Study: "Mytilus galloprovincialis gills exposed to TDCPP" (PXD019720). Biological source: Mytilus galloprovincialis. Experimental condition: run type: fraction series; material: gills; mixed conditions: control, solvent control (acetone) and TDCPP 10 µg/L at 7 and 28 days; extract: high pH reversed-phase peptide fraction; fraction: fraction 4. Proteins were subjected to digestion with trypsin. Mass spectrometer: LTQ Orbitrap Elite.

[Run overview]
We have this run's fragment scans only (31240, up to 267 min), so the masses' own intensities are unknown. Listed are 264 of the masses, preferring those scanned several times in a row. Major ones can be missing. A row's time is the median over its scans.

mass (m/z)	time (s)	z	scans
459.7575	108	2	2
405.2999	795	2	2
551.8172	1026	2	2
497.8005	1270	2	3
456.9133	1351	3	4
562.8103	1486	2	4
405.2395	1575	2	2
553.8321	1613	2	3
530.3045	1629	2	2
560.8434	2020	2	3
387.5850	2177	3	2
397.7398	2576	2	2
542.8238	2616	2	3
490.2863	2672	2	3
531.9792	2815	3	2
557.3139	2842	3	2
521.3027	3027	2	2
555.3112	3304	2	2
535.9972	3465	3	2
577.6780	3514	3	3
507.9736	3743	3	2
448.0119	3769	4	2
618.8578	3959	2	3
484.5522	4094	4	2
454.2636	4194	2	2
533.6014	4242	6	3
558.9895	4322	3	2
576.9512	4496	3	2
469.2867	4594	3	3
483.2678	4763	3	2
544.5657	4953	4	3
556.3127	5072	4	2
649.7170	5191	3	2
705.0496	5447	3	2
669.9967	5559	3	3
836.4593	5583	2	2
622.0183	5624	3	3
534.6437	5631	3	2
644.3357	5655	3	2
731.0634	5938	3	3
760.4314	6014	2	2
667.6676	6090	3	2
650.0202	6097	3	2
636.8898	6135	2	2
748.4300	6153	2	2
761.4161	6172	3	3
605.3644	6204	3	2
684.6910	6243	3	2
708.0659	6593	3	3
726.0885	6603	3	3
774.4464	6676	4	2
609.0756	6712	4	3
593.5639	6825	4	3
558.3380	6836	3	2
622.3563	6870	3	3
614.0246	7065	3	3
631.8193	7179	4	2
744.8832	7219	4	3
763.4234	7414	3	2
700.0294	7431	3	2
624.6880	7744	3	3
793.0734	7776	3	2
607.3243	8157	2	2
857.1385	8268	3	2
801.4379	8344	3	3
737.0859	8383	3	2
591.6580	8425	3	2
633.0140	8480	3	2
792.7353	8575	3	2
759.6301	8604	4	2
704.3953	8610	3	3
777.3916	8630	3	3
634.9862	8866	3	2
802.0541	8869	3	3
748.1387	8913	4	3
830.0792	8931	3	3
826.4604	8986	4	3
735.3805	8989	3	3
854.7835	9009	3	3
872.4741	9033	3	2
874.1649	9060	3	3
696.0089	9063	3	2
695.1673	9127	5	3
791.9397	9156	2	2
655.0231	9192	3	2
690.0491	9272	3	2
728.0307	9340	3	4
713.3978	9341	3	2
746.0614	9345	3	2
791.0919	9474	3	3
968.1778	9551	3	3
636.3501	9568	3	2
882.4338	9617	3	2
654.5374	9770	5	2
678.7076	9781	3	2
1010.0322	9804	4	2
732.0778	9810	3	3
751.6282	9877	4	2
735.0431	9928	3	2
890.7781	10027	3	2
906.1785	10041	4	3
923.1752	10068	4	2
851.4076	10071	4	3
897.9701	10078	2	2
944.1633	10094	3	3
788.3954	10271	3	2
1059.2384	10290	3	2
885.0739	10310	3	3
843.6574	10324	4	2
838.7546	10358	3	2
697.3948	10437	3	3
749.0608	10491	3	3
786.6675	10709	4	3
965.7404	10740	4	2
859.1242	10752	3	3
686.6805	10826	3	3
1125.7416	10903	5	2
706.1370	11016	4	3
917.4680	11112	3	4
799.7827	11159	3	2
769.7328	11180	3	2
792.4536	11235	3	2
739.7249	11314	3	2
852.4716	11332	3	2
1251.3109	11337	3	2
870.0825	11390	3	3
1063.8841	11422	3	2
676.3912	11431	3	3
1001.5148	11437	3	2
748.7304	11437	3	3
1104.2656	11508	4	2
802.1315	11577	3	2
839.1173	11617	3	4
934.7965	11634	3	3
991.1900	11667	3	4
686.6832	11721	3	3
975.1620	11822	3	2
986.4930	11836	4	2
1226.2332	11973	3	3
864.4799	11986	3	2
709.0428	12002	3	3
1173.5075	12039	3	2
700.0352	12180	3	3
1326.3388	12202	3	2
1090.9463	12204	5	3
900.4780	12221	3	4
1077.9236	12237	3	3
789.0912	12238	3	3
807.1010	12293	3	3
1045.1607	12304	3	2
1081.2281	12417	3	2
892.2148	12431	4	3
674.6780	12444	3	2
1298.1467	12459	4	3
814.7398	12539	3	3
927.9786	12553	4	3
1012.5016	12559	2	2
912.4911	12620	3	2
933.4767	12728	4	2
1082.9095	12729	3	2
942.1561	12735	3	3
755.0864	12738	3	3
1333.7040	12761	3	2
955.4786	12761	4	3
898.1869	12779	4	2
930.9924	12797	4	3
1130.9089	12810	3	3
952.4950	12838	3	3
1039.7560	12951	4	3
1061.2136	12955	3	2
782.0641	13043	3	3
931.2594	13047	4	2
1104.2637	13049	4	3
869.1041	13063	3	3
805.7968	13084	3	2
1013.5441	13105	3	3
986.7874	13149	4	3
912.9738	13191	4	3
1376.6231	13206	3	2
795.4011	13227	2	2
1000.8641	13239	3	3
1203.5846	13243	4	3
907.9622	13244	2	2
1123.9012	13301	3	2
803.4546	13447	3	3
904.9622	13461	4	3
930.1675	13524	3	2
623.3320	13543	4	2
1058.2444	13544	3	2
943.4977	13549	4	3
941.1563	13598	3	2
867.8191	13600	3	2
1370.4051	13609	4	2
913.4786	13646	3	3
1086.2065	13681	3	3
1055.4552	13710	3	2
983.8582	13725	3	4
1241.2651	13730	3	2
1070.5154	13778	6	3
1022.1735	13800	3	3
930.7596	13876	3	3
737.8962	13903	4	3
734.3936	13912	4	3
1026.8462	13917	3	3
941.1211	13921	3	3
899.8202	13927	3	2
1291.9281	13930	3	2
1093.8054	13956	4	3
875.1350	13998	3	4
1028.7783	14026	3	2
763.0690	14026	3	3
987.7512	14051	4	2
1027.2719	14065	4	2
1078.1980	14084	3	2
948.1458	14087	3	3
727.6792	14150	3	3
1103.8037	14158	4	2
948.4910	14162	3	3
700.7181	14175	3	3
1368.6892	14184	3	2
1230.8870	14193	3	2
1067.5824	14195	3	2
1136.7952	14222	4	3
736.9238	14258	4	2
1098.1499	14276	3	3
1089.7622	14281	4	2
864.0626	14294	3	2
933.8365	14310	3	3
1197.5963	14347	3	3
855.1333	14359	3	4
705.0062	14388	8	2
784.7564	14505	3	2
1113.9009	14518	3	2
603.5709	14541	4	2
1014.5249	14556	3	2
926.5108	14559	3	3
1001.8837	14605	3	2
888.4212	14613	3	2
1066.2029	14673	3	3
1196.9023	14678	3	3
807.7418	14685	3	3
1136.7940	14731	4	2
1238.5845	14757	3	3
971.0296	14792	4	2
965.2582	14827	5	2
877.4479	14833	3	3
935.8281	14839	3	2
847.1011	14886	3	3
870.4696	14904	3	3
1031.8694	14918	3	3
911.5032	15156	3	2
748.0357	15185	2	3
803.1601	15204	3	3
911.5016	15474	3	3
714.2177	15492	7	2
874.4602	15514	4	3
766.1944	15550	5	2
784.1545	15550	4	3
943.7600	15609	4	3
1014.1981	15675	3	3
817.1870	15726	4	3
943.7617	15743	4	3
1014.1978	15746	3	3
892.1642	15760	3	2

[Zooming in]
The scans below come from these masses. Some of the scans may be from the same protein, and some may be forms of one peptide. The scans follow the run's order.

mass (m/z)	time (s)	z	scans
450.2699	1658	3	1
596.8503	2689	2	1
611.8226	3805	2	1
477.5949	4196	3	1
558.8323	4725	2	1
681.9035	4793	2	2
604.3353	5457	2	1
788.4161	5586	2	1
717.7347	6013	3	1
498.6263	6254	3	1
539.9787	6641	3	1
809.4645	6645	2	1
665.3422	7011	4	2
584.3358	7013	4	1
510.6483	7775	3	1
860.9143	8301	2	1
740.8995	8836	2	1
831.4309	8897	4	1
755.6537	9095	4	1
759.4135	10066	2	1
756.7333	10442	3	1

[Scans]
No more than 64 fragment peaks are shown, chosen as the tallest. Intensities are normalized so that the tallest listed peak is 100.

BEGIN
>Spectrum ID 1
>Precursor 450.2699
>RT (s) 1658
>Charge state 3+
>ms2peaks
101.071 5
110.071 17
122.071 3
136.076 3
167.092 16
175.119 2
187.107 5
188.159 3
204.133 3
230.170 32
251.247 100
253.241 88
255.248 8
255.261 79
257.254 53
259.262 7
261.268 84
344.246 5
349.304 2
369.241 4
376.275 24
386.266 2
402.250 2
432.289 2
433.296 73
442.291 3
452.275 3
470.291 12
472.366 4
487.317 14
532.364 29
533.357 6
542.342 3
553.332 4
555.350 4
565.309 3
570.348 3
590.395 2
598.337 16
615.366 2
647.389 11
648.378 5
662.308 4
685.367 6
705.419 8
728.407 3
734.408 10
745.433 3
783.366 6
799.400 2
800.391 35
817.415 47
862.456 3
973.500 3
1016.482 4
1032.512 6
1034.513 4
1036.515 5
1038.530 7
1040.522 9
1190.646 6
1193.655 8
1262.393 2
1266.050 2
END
Fragment annotation: y1 +K(tmt) = 376.275; y2 +G = 433.296; y3 +V = 532.364; y4 +D = 647.389; b1 +(tmt)-R = 386.266; b2 +T = 487.317; b3 +Q = 615.366; b2-17 = 470.291; Q immonium = 101.071; whole tag = 230.170
Candidates, best first:
#1 (tmt)-RTQSDVGK(tmt) [99%]
Protein: Tektin (MGAL_10B026084, A0A8B6GHQ1)

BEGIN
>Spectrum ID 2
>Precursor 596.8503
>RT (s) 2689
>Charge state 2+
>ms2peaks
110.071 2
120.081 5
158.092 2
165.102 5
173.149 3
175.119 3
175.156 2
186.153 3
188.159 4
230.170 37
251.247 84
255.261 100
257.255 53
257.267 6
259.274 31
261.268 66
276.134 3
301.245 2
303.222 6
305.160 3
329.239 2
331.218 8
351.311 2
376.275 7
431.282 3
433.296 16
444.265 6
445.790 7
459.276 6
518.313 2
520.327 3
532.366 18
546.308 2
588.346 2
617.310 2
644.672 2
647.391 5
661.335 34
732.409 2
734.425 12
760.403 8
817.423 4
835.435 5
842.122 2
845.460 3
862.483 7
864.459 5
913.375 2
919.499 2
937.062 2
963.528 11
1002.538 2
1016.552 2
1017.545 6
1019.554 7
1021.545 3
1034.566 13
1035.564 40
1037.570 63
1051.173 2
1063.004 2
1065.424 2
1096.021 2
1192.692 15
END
Compared with scan 1, the neutral mass is about 156.10 Da lighter. Recurring here: scan 1's y1, y2, y3 and y4. Moved by the same mass: scan 1's b2 to 331.218 (b1 here), b3 to 459.276 (b2 here).
Fragment annotation: y1 +K(tmt) = 376.275; y2 +G = 433.296; y3 +V = 532.366; y4 +D = 647.391; y5 +S = 734.425; y6 +Q = 862.483; b1 +(tmt)-T = 331.218; b2 +Q = 459.276; b3 +S = 546.308; b4 +D = 661.335; b5 +V = 760.403; b6 +G = 817.423; y6-17 = 845.460; a1 = 303.222; a2 = 431.282; a3 = 518.313; a5 = 732.409; precursor = 1192.692; whole tag = 230.170
Candidates, best first:
#1 (tmt)-TQSDVGK(tmt) [99%]
Protein: Tektin (MGAL_10B026084, A0A8B6GHQ1)

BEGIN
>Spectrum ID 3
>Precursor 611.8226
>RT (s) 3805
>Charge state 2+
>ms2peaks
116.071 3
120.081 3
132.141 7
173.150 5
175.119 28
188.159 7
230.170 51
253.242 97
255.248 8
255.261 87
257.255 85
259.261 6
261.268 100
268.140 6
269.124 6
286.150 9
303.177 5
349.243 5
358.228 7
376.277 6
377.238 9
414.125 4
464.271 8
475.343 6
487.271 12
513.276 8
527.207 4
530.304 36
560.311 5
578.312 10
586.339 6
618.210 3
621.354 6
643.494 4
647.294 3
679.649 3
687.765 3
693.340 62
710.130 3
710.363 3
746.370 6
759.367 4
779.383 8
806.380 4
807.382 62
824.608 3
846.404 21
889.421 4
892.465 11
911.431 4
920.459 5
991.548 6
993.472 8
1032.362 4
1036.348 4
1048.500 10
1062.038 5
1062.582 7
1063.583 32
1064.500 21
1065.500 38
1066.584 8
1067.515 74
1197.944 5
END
Fragment annotation: y1 +R = 175.119; y2 +Q = 303.177; y4 +NI = 530.304; y6 +ND = 759.367; y7 +S = 846.404; b1 +(tmt)-F = 377.238; b2 +S = 464.271; b3 +N = 578.312; b4 +D = 693.340; b5 +N = 807.382; b6 +I = 920.459; y2-17 = 286.150; y4-17 = 513.276; a1 = 349.243; a5 = 779.383; F immonium = 120.081; whole tag = 230.170
Candidates, best first:
#1 (tmt)-FSNDNIQR [99%]
Protein: Tektin (MGAL_10B026084, A0A8B6GHQ1)

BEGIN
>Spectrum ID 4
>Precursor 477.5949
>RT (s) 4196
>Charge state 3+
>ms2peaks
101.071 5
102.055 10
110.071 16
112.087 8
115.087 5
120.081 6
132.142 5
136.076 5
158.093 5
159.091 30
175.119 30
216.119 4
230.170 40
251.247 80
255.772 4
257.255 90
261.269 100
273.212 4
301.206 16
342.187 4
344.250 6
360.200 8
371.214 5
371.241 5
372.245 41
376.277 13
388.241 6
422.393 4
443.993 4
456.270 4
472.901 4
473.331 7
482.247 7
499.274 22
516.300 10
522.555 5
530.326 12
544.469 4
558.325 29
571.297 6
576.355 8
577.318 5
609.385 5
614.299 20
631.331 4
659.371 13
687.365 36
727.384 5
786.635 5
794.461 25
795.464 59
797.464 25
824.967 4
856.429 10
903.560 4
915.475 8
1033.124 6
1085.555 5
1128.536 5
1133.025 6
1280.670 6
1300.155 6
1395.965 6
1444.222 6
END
Fragment annotation: y1 +R = 175.119; y3 +GR = 388.241; y4 +Q = 516.300; y5 +D = 631.331; b1 +(tmt)-A = 301.206; b2 +A = 372.245; b3 +W = 558.325; b4 +E = 687.365; b6 +ID = 915.475; y1-17 = 158.093; y3-17 = 371.214; y4-17 = 499.274; y5-17 = 614.299; y6-17 = 727.384; y7-17 = 856.429; a1 = 273.212; a2 = 344.250; a3 = 530.326; a4 = 659.371; int QGR = 342.187; Q immonium = 101.071; E immonium = 102.055; R-17 immonium = 112.087; W immonium = 159.091; whole tag = 230.170
Candidates, best first:
#1 (tmt)-AAWEIDQGRR [99%]
Protein: Medium-chain specific acyl-CoA dehydrogenase, mitochondrial (MGAL_10B094572, A0A8B6GGQ7)

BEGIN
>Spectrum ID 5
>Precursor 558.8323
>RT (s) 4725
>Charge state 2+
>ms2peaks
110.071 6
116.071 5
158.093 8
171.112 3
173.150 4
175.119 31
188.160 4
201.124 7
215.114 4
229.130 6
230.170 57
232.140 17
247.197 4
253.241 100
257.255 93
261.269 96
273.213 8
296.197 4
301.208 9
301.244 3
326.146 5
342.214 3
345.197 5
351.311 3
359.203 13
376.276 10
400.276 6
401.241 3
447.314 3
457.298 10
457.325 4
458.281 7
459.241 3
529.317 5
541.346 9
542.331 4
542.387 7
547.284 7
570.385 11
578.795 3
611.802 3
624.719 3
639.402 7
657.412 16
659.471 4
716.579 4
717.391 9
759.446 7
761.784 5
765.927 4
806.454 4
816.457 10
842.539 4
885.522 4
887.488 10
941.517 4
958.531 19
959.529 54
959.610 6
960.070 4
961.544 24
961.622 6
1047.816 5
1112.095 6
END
Fragment annotation: y1 +R = 175.119; y2 +G = 232.140; y5 +SVE = 547.284; y7 +GI = 717.391; y7^2 = 359.203; y8 +V = 816.457; b1 +(tmt)-A = 301.208; b2 +V = 400.276; b3 +G = 457.298; b4 +I = 570.385; b5 +S = 657.412; b7 +VE = 885.522; y1-17 = 158.093; y2-17 = 215.114; b5-18 = 639.402; a1 = 273.213; a4 = 542.387; whole tag = 230.170
Candidates, best first:
#1 (tmt)-AVGISVEGR [99%]
Protein: Transcription factor SPN1 (MGAL_10B052282, A0A8B6CJN6)

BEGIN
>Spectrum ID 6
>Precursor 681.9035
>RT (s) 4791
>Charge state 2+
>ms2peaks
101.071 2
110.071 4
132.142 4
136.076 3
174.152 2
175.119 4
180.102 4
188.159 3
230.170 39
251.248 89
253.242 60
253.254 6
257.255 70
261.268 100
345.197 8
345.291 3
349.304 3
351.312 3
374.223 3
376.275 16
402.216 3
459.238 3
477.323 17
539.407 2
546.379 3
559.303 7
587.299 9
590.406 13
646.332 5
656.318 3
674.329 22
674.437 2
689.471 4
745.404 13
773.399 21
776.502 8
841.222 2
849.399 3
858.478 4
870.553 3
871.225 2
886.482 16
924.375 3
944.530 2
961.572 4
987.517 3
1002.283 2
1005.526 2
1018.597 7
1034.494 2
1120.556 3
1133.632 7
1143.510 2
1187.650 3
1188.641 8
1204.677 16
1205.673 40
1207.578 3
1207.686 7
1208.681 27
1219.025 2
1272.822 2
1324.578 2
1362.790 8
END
Fragment annotation: y1 +K(tmt) = 376.275; y2 +T = 477.323; y3 +L = 590.406; y4 +V = 689.471; y5 +S = 776.502; y7 +GQ = 961.572; y8 +G = 1018.597; b1 +(tmt)-D = 345.197; b2 +G = 402.216; b3 +G = 459.238; b4 +Q = 587.299; b5 +S = 674.329; b6 +V = 773.399; b7 +L = 886.482; b8 +T = 987.517; b5-18 = 656.318; a2 = 374.223; a4 = 559.303; a5 = 646.332; a6 = 745.404; precursor = 1362.790; Q immonium = 101.071; whole tag = 230.170
Candidates, best first:
#1 (tmt)-DGGQSVLTK(tmt) [99%]
Protein: COP9 signalosome complex subunit 1 (MGAL_10B073599, A0A8B6DNR4)

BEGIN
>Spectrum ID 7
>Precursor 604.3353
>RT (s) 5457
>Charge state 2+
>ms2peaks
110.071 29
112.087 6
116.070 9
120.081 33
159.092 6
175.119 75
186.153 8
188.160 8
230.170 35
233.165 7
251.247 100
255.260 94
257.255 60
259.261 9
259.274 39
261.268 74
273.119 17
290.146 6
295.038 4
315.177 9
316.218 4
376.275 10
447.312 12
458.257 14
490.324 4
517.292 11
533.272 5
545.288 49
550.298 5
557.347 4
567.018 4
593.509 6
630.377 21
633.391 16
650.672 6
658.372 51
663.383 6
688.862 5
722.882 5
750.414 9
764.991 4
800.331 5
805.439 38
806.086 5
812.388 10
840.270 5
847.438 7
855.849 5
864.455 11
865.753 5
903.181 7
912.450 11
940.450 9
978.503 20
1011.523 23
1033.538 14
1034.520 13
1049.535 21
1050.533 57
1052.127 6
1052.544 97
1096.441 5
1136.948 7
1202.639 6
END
Fragment annotation: y1 +R = 175.119; y2 +D = 290.146; y4 +FI = 550.298; y5 +I = 663.383; y6 +S = 750.414; y7 +N = 864.455; b2 +(tmt)-NN = 458.257; b3 +S = 545.288; b4 +I = 658.372; b5 +F = 805.439; y2-17 = 273.119; y4-17 = 533.272; y7-17 = 847.438; a1 = 316.218; a3 = 517.292; a4 = 630.377; R-17 immonium = 112.087; F immonium = 120.081; whole tag = 230.170
Candidates, best first:
#1 (tmt)-NNSIFIDR [99%]
Protein: Tektin (MGAL_10B026084, A0A8B6GHQ1)

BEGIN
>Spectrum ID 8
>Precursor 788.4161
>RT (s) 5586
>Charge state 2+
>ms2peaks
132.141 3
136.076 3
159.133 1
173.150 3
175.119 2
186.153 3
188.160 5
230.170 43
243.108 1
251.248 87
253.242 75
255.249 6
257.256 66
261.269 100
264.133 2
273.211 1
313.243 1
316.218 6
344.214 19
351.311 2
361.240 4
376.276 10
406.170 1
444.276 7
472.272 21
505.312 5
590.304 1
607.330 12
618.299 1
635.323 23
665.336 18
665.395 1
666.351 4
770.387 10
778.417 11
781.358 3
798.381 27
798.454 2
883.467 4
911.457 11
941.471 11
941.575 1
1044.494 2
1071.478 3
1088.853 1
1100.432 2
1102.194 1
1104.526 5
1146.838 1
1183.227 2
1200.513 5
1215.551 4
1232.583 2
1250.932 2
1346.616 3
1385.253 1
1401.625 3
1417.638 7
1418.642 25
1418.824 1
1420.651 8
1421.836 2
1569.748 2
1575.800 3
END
Fragment annotation: y1 +K(tmt) = 376.276; y2 +E = 505.312; y3 +C(cam) = 665.336; y4 +I = 778.417; b1 +(tmt)-N = 344.214; b2 +Q = 472.272; b3 +Y = 635.323; b4 +Y = 798.381; b3-17 = 618.299; b4-17 = 781.358; a1 = 316.218; a2 = 444.276; a3 = 607.330; Y immonium = 136.076; whole tag = 230.170
Candidates, best first:
#1 (tmt)-NQYYIC(cam)EK(tmt) [95%]
Protein: C-type lectin superfamily 17 member A (MGAL_10B059487, A0A8B6EA68)

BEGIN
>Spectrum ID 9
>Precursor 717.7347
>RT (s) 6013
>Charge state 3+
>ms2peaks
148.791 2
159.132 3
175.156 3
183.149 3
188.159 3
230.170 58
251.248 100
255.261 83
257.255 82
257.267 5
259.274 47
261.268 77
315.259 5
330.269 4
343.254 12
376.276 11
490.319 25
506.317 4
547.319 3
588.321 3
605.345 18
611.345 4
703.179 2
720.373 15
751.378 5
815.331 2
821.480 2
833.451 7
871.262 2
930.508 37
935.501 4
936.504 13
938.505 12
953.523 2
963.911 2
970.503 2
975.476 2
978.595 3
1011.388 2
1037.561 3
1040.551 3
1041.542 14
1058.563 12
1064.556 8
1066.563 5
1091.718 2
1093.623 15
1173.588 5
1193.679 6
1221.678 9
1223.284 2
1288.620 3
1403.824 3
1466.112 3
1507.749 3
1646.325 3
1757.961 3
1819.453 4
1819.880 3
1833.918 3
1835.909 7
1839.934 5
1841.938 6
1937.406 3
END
Fragment annotation: y1 +K(tmt) = 376.276; y2 +N = 490.319; y3 +D = 605.345; y4 +D = 720.373; y5 +L = 833.451; y6 +P = 930.508; y7 +Q = 1058.563; y8 +D = 1173.588; y9 +D = 1288.620; b1 +(tmt)-L = 343.254; b2 +Y = 506.317; b4 +K(tmt)D = 978.595; b5 +D = 1093.623; b5^2 = 547.319; b6 +Q = 1221.678; b6^2 = 611.345; y3-17 = 588.321; y7-18 = 1040.551; y7-17 = 1041.542; a1 = 315.259; int YK(tmt)DD = 751.378; whole tag = 230.170
Candidates, best first:
#1 (tmt)-LYK(tmt)DDQPLDDNK(tmt) [99%]
Protein: Elongin-B (MGAL_10B029034, A0A8B6FP56)

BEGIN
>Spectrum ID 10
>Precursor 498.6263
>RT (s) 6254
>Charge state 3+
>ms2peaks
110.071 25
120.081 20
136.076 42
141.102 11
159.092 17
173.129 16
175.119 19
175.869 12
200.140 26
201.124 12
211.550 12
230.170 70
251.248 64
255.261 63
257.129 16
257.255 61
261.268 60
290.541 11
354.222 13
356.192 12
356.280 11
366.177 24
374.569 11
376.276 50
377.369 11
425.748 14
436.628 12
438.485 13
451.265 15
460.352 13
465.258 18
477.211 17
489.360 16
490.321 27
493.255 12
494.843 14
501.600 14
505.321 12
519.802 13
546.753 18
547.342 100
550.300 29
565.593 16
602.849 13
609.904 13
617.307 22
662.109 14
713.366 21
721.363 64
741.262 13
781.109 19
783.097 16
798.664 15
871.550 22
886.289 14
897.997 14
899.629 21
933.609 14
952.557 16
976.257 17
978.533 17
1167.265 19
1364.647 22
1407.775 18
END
Fragment annotation: y1 +K(tmt) = 376.276; y2 +N = 490.321; y3 +G = 547.342; b3 +NLQ = 356.192; b4 +H = 493.255; b6 +LD = 721.363; b8-18^2 = 465.258; a2 = 200.140; int HLD = 366.177; H immonium = 110.071; whole tag = 230.170
Candidates, best first:
#1 NLQHLDLLGNK(tmt) [99%]
Protein: Leucine-rich repeat-containing protein 59 (MGAL_10B014309, A0A8B6ELV7)

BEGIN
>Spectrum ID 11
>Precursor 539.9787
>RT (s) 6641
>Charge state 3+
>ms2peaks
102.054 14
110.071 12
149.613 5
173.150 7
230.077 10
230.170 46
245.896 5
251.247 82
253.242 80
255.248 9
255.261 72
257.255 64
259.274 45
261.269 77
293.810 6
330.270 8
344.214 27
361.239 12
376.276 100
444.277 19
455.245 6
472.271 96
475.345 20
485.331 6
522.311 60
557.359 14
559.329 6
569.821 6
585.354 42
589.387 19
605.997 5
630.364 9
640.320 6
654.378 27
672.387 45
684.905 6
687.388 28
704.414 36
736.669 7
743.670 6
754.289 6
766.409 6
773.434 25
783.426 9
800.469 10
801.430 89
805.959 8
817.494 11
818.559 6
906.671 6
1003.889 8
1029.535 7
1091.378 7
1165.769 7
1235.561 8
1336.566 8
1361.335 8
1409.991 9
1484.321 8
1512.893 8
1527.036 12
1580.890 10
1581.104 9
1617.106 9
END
Fragment annotation: y1 +K(tmt) = 376.276; y2 +V = 475.345; y3 +N = 589.387; y4 +D = 704.414; y5 +L = 817.494; b1 +(tmt)-N = 344.214; b2 +Q = 472.271; b3 +L = 585.354; b4 +S = 672.387; b5 +E = 801.430; b7 +LD = 1029.535; y4-17 = 687.388; y5-17 = 800.469; b2-17 = 455.245; b4-18 = 654.378; b5-18 = 783.426; a2 = 444.277; a3 = 557.359; a5 = 773.434; int DN = 230.077; E immonium = 102.054; whole tag = 230.170
Candidates, best first:
#1 (tmt)-NQLSELDNVK(tmt) [99%]
Protein: Tektin (MGAL_10B026084, A0A8B6GHQ1)

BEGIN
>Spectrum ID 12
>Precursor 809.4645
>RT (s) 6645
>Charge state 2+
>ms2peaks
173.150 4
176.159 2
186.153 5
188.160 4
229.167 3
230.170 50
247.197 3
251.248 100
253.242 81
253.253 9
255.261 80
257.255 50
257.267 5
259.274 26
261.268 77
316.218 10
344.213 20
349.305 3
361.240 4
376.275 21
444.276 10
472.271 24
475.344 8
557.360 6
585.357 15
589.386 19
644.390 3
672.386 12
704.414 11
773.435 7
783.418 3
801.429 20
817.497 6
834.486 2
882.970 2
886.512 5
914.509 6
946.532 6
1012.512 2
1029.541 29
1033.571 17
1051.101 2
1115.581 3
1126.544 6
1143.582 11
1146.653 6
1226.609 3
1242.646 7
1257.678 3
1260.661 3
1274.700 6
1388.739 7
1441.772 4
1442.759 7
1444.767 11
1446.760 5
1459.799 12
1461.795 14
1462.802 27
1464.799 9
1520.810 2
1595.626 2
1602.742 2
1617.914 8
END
Same neutral mass as scan 11, in a different charge state and at about the same time. Recurring here: scan 11's b4, b5, b7, y1, y2, y3, y4 and y5.
Fragment annotation: y1 +K(tmt) = 376.275; y2 +V = 475.344; y3 +N = 589.386; y4 +D = 704.414; y5 +L = 817.497; y6 +E = 946.532; y7 +S = 1033.571; y8 +L = 1146.653; b1 +(tmt)-N = 344.213; b2 +Q = 472.271; b3 +L = 585.357; b4 +S = 672.386; b5 +E = 801.429; b6 +L = 914.509; b7 +D = 1029.541; b8 +N = 1143.582; b9 +V = 1242.646; y9-17 = 1257.678; b5-18 = 783.418; b7-17 = 1012.512; a1 = 316.218; a2 = 444.276; a3 = 557.360; a4 = 644.390; a5 = 773.435; a8 = 1115.581; precursor = 1617.914; whole tag = 230.170
Candidates, best first:
#1 (tmt)-NQLSELDNVK(tmt) [99%]
Protein: Tektin (MGAL_10B026084, A0A8B6GHQ1)

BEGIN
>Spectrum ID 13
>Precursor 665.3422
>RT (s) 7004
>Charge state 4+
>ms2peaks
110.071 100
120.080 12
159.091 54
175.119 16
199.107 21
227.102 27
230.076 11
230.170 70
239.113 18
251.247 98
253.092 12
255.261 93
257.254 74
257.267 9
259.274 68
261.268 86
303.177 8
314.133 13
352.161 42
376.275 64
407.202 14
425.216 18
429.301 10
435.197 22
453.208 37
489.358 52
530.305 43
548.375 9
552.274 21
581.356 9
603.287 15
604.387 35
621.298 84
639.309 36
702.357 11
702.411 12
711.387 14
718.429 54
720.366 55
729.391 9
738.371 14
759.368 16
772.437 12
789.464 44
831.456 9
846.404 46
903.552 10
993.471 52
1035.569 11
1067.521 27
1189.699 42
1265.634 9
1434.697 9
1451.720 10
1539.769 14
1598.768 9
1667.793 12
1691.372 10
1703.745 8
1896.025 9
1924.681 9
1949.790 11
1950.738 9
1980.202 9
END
Against scan 3, the neutral mass is about 1435.71 Da heavier. Shared peaks include that scan's y1, y2, y4, y6 and y7.
Fragment annotation: y1 +R = 175.119; y2 +Q = 303.177; y4 +NI = 530.305; y6 +ND = 759.368; y7 +S = 846.404; y8 +F = 993.471; y10^2 +AK(tmt) = 711.387; b3 +VDH = 352.161; b4 +T = 453.208; b5 +V = 552.274; b6 +S = 639.309; b7 +V = 738.371; b4-18 = 435.197; b6-18 = 621.298; b7-18 = 720.366; a4 = 425.216; int PES = 314.133; int SWAK(tmt) = 702.411; H immonium = 110.071; F immonium = 120.080; W immonium = 159.091; whole tag = 230.170
Candidates, best first:
#1 VDHTVSVPESWAK(tmt)FSNDNIQR [99%]
Protein: Tektin (MGAL_10B026084, A0A8B6GHQ1)

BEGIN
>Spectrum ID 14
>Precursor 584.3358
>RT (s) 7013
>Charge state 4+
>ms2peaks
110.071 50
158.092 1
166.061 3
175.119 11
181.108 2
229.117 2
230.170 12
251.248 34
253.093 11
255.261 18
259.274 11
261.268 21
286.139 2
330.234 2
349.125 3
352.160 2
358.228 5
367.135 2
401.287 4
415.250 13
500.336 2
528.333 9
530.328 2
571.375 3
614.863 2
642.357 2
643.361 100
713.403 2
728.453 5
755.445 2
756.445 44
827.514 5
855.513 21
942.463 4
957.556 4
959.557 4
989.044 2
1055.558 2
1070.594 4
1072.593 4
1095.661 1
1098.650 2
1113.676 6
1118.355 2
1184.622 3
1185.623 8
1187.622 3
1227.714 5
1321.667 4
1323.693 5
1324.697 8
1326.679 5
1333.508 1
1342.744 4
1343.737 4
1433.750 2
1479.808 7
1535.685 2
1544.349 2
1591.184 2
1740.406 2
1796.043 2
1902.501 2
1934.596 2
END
Fragment annotation: y1 +R = 175.119; y3 +LI = 401.287; y4 +E = 530.328; y7 +PEK(tmt) = 1113.676; y8 +N = 1227.714; y9 +D = 1342.744; y10 +H = 1479.808; y15^2 = 989.044; b1 +(tmt)-Q = 358.228; b2 +G = 415.250; b3 +I = 528.333; b4 +D = 643.361; b5 +L = 756.445; b6 +V = 855.513; y1-17 = 158.092; y7-18 = 1095.661; a1 = 330.234; a3 = 500.336; a5 = 728.453; a6 = 827.514; int ID = 229.117; int HD = 253.093; int GID = 286.139; int VHD = 352.160; int HDN = 367.135; int PEK(tmt)E = 713.403; H immonium = 110.071; whole tag = 230.170; y9 isotope = 1343.737
Candidates, best first:
#1 (tmt)-QGIDLVHDNPEK(tmt)ELIR [99%]
Protein: Tektin (MGAL_10B026084, A0A8B6GHQ1)

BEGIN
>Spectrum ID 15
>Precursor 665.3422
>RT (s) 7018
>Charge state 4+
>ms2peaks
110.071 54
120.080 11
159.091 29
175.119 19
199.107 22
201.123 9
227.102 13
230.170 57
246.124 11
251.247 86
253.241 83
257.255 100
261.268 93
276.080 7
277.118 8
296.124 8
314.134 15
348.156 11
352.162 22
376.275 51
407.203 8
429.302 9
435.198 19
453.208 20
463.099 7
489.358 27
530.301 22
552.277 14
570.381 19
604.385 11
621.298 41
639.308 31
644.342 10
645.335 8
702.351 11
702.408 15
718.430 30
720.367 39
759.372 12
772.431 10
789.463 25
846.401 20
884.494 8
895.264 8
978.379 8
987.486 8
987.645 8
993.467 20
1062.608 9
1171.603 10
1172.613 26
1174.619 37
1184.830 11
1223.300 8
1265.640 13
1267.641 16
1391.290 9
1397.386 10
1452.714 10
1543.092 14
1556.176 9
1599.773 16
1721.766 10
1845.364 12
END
Same precursor as scan 13 and at about the same time. The peaks in common include scan 13's b4, b5, b6, y1, y4, y6, y7 and y8.
Fragment annotation: y1 +R = 175.119; y4 +NIQ = 530.301; y5 +D = 645.335; y6 +N = 759.372; y7 +S = 846.401; y8 +F = 993.467; b3 +VDH = 352.162; b4 +T = 453.208; b5 +V = 552.277; b6 +S = 639.308; b4-18 = 435.198; b6-18 = 621.298; b7-18 = 720.367; int PES-18 = 296.124; int PES = 314.134; int SWAK(tmt) = 702.408; H immonium = 110.071; F immonium = 120.080; W immonium = 159.091; whole tag = 230.170
Candidates, best first:
#1 VDHTVSVPESWAK(tmt)FSNDNIQR [99%]
Protein: Tektin (MGAL_10B026084, A0A8B6GHQ1)

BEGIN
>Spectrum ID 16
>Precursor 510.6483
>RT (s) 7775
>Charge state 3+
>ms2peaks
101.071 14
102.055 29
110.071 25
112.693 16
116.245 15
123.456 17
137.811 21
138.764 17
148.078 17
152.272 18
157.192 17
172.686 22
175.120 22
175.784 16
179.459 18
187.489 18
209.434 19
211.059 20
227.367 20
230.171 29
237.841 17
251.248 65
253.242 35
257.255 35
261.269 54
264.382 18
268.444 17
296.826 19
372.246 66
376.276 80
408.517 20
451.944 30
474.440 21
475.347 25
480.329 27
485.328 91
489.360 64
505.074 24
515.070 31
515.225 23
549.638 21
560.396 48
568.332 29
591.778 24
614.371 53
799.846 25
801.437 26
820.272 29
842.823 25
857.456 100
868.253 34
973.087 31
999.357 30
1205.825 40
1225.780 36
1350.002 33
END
Fragment annotation: y1 +K(tmt) = 376.276; y2 +I = 489.360; y3 +A = 560.396; b2 +(tmt)-AA = 372.246; b3 +L = 485.328; b4 +E = 614.371; b6 +QD = 857.456; Q immonium = 101.071; E immonium = 102.055; whole tag = 230.171
Candidates, best first:
#1 (tmt)-AALEQDLAIK(tmt) [99%]
Protein: Tektin (MGAL_10B026084, A0A8B6GHQ1)

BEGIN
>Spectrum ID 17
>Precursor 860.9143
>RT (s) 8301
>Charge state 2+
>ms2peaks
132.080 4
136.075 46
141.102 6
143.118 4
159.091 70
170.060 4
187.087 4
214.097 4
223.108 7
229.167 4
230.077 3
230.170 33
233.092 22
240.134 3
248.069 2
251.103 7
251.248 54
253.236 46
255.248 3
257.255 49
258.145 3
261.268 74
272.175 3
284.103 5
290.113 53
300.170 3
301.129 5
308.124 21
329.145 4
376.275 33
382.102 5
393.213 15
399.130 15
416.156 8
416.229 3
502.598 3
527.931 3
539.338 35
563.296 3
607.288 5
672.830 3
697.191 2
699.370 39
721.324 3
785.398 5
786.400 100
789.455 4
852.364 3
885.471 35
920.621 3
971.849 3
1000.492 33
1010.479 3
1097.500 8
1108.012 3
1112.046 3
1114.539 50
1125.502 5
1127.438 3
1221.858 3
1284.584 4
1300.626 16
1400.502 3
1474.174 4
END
Fragment annotation: y1 +K(tmt) = 376.275; y2 +Y = 539.338; y3 +C(cam) = 699.370; y4 +S = 786.400; y5 +V = 885.471; y6 +D = 1000.492; y7 +N = 1114.539; y8 +W = 1300.626; b2 +YS = 251.103; b3 +G = 308.124; b5 +LW = 607.288; b6 +N = 721.324; b2-18 = 233.092; b3-18 = 290.113; a2 = 223.108; int ND = 230.077; int SGL-18 = 240.134; int SC(cam) = 248.069; int SGL = 258.145; int LW-28 = 272.175; int LW = 300.170; int WN = 301.129; int NDV = 329.145; int WND = 416.156; Y immonium = 136.075; W immonium = 159.091; whole tag = 230.170
Candidates, best first:
#1 YSGLWNDVSC(cam)YK(tmt) [99%]
Protein: C-type lectin superfamily 17 member A (MGAL_10B059487, A0A8B6EA68)

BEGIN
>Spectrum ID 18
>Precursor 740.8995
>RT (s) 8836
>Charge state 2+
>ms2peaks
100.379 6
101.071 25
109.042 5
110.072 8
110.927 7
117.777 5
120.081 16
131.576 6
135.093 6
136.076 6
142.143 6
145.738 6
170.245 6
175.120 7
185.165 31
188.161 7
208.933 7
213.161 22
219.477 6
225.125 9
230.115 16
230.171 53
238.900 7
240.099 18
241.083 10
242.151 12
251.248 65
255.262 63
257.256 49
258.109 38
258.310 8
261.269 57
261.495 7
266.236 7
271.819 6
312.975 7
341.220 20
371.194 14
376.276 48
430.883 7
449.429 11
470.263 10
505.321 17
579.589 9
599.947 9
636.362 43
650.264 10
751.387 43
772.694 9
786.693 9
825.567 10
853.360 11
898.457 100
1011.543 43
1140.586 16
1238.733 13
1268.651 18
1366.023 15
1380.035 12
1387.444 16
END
Fragment annotation: y1 +K(tmt) = 376.276; y2 +E = 505.321; y3 +M = 636.362; y4 +D = 751.387; y5 +F = 898.457; y6 +I = 1011.543; y7 +E = 1140.586; y8 +Q = 1268.651; b2 +VL = 213.161; b3 +Q = 341.220; b4 +E = 470.263; a2 = 185.165; int LQE = 371.194; Q immonium = 101.071; F immonium = 120.081; whole tag = 230.171
Candidates, best first:
#1 VLQEIFDMEK(tmt) [99%]
Protein: Tektin (MGAL_10B026084, A0A8B6GHQ1)

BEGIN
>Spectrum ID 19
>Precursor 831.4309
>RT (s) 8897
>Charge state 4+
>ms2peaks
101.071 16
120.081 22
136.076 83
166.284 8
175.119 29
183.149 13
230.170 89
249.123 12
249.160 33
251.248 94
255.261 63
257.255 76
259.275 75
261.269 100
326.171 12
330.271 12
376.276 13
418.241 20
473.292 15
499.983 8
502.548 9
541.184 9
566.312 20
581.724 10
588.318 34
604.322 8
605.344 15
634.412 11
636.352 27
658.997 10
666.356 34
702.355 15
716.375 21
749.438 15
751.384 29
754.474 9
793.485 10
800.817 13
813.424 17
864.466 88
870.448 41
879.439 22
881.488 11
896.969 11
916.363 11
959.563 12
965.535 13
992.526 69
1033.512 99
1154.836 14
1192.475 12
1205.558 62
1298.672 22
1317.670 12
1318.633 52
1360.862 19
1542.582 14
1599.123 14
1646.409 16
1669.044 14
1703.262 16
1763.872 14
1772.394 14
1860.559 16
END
Fragment annotation: y1 +R = 175.119; y4 +ATA = 418.241; y6 +TF = 666.356; y7 +F = 813.424; y8 +G = 870.448; y9 +Y = 1033.512; y11 +GD = 1205.558; y12 +L = 1318.633; b3 +LYK(tmt) = 634.412; b4 +D = 749.438; b5 +D = 864.466; b6 +Q = 992.526; a2 = 249.160; int PLD = 326.171; int K(tmt)DD = 588.318; int YK(tmt)D = 636.352; int K(tmt)DDQ = 716.375; int YK(tmt)DD = 751.384; Q immonium = 101.071; F immonium = 120.081; Y immonium = 136.076; whole tag = 230.170
Candidates, best first:
#1 LYK(tmt)DDQPLDDNK(tmt)TLGDYGFTFATAR [99%]
Protein: Elongin-B (MGAL_10B029034, A0A8B6FP56)

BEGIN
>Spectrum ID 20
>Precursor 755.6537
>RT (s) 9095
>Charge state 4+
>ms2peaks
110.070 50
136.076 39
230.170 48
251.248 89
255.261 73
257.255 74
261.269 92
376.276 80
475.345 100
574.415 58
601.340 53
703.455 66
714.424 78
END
Fragment annotation: y1 +K(tmt) = 376.276; y2 +V = 475.345; y3 +V = 574.415; y4 +E = 703.455; b3 +(tmt)-EEI = 601.340; b4 +I = 714.424; H immonium = 110.070; Y immonium = 136.076; whole tag = 230.170
Candidates, best first:
#1 (tmt)-EEIIPIAAHHDQTGEYPWEVVK(tmt) [90%]
Protein: Medium-chain specific acyl-CoA dehydrogenase, mitochondrial (MGAL_10B094572, A0A8B6GGQ7)

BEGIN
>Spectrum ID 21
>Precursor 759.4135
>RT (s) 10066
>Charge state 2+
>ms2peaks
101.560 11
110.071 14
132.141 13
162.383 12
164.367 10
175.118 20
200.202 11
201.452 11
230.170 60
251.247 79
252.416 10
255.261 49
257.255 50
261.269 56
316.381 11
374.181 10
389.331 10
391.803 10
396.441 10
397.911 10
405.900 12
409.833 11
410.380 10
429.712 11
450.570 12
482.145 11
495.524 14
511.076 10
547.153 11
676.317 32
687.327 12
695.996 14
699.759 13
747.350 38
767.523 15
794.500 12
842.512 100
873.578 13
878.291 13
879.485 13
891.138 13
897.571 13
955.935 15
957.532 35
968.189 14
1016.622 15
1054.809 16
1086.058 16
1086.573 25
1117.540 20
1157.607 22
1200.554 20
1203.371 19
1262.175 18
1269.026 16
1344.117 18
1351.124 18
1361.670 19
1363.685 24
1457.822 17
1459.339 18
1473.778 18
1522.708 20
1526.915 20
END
Fragment annotation: y1 +R = 175.118; y7 = 842.512; y8 +N(deam) = 957.532; y9 +E = 1086.573; y10 +A = 1157.607; b4 = 676.317; b5 +A = 747.350; b8 +LQE = 1117.540; whole tag = 230.170
Candidates, best first:
#1 (tmt)-MAEN(deam)ALQELLR [99%]
Protein: Tektin (MGAL_10B026084, A0A8B6GHQ1)

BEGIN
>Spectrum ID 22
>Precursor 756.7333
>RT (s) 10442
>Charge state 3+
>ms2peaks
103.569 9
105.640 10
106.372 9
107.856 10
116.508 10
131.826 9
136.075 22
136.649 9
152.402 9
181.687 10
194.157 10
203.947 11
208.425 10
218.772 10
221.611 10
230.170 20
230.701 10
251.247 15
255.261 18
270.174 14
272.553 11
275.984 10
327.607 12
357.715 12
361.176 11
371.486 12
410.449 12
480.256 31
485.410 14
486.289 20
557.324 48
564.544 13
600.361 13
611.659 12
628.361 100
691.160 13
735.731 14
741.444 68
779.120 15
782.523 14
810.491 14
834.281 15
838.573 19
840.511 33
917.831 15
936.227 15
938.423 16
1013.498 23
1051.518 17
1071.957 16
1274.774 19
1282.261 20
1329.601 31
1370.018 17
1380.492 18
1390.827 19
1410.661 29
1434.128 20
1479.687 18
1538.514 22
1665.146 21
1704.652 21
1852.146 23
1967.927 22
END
Fragment annotation: y4 = 480.256; y8 = 938.423; y9 +I = 1051.518; y11 +YD = 1329.601; b3 +(tmt)-GAQ = 486.289; b4 +A = 557.324; b5 +A = 628.361; b6 +I = 741.444; b7 +V = 840.511; y12-18 = 1410.661; Y immonium = 136.075; whole tag = 230.170
Candidates, best first:
#1 (tmt)-GAQAAIVVYDITNQDTFGR [99%]
Protein: small monomeric GTPase (MGAL_10B040381, A0A8B6H9Y1)

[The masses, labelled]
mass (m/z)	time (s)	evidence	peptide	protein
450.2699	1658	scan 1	(tmt)-RTQSDVGK(tmt)	Tektin (A0A8B6GHQ1)
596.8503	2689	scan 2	(tmt)-TQSDVGK(tmt)	Tektin (A0A8B6GHQ1)
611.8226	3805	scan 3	(tmt)-FSNDNIQR	Tektin (A0A8B6GHQ1)
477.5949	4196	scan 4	(tmt)-AAWEIDQGRR	Medium-chain specific acyl-CoA dehydrogenase, mitochondrial (A0A8B6GGQ7)
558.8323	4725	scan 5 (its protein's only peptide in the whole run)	(tmt)-AVGISVEGR	Transcription factor SPN1 (A0A8B6CJN6) (rests on one peptide)
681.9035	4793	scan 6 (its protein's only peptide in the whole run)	(tmt)-DGGQSVLTK(tmt)	COP9 signalosome complex subunit 1 (A0A8B6DNR4) (rests on one peptide)
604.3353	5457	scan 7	(tmt)-NNSIFIDR	Tektin (A0A8B6GHQ1)
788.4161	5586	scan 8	(tmt)-NQYYIC(cam)EK(tmt)	C-type lectin superfamily 17 member A (A0A8B6EA68)
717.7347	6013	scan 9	(tmt)-LYK(tmt)DDQPLDDNK(tmt)	Elongin-B (A0A8B6FP56)
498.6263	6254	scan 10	NLQHLDLLGNK(tmt)	Leucine-rich repeat-containing protein 59 (A0A8B6ELV7)
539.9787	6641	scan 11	(tmt)-NQLSELDNVK(tmt)	Tektin (A0A8B6GHQ1)
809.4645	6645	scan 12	(tmt)-NQLSELDNVK(tmt)	Tektin (A0A8B6GHQ1)
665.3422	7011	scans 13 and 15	VDHTVSVPESWAK(tmt)FSNDNIQR	Tektin (A0A8B6GHQ1)
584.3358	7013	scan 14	(tmt)-QGIDLVHDNPEK(tmt)ELIR	Tektin (A0A8B6GHQ1)
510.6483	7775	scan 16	(tmt)-AALEQDLAIK(tmt)	Tektin (A0A8B6GHQ1)
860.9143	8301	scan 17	YSGLWNDVSC(cam)YK(tmt)	C-type lectin superfamily 17 member A (A0A8B6EA68)
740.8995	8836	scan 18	VLQEIFDMEK(tmt)	Tektin (A0A8B6GHQ1)
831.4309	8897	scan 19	LYK(tmt)DDQPLDDNK(tmt)TLGDYGFTFATAR	Elongin-B (A0A8B6FP56)
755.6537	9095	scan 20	(tmt)-EEIIPIAAHHDQTGEYPWEVVK(tmt)	Medium-chain specific acyl-CoA dehydrogenase, mitochondrial (A0A8B6GGQ7)
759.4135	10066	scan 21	(tmt)-MAEN(deam)ALQELLR	Tektin (A0A8B6GHQ1)
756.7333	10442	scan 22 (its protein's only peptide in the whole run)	(tmt)-GAQAAIVVYDITNQDTFGR	small monomeric GTPase (A0A8B6H9Y1) (rests on one peptide)

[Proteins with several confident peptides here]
- Scans 1, 2, 3, 7, 11, 12, 13, 14, 15, 16, 18 and 21: 10 peptides of Tektin (MGAL_10B026084, A0A8B6GHQ1). These scans cover residues 121-130, 189-196, 258-273, 342-362, 420-429, 492-502 and 505-522 of its 541 residues.
- Scans 4 and 20: 2 peptides of Medium-chain specific acyl-CoA dehydrogenase, mitochondrial (MGAL_10B094572, A0A8B6GGQ7). These scans cover residues 66-87 and 348-357 of its 430 residues.
- Scans 8 and 17: 2 peptides of C-type lectin superfamily 17 member A (MGAL_10B059487, A0A8B6EA68). These scans cover residues 124-143 of its 175 residues.
- Scans 9 and 19: 2 peptides of Elongin-B (MGAL_10B029034, A0A8B6FP56). These scans cover residues 72-96 of its 147 residues.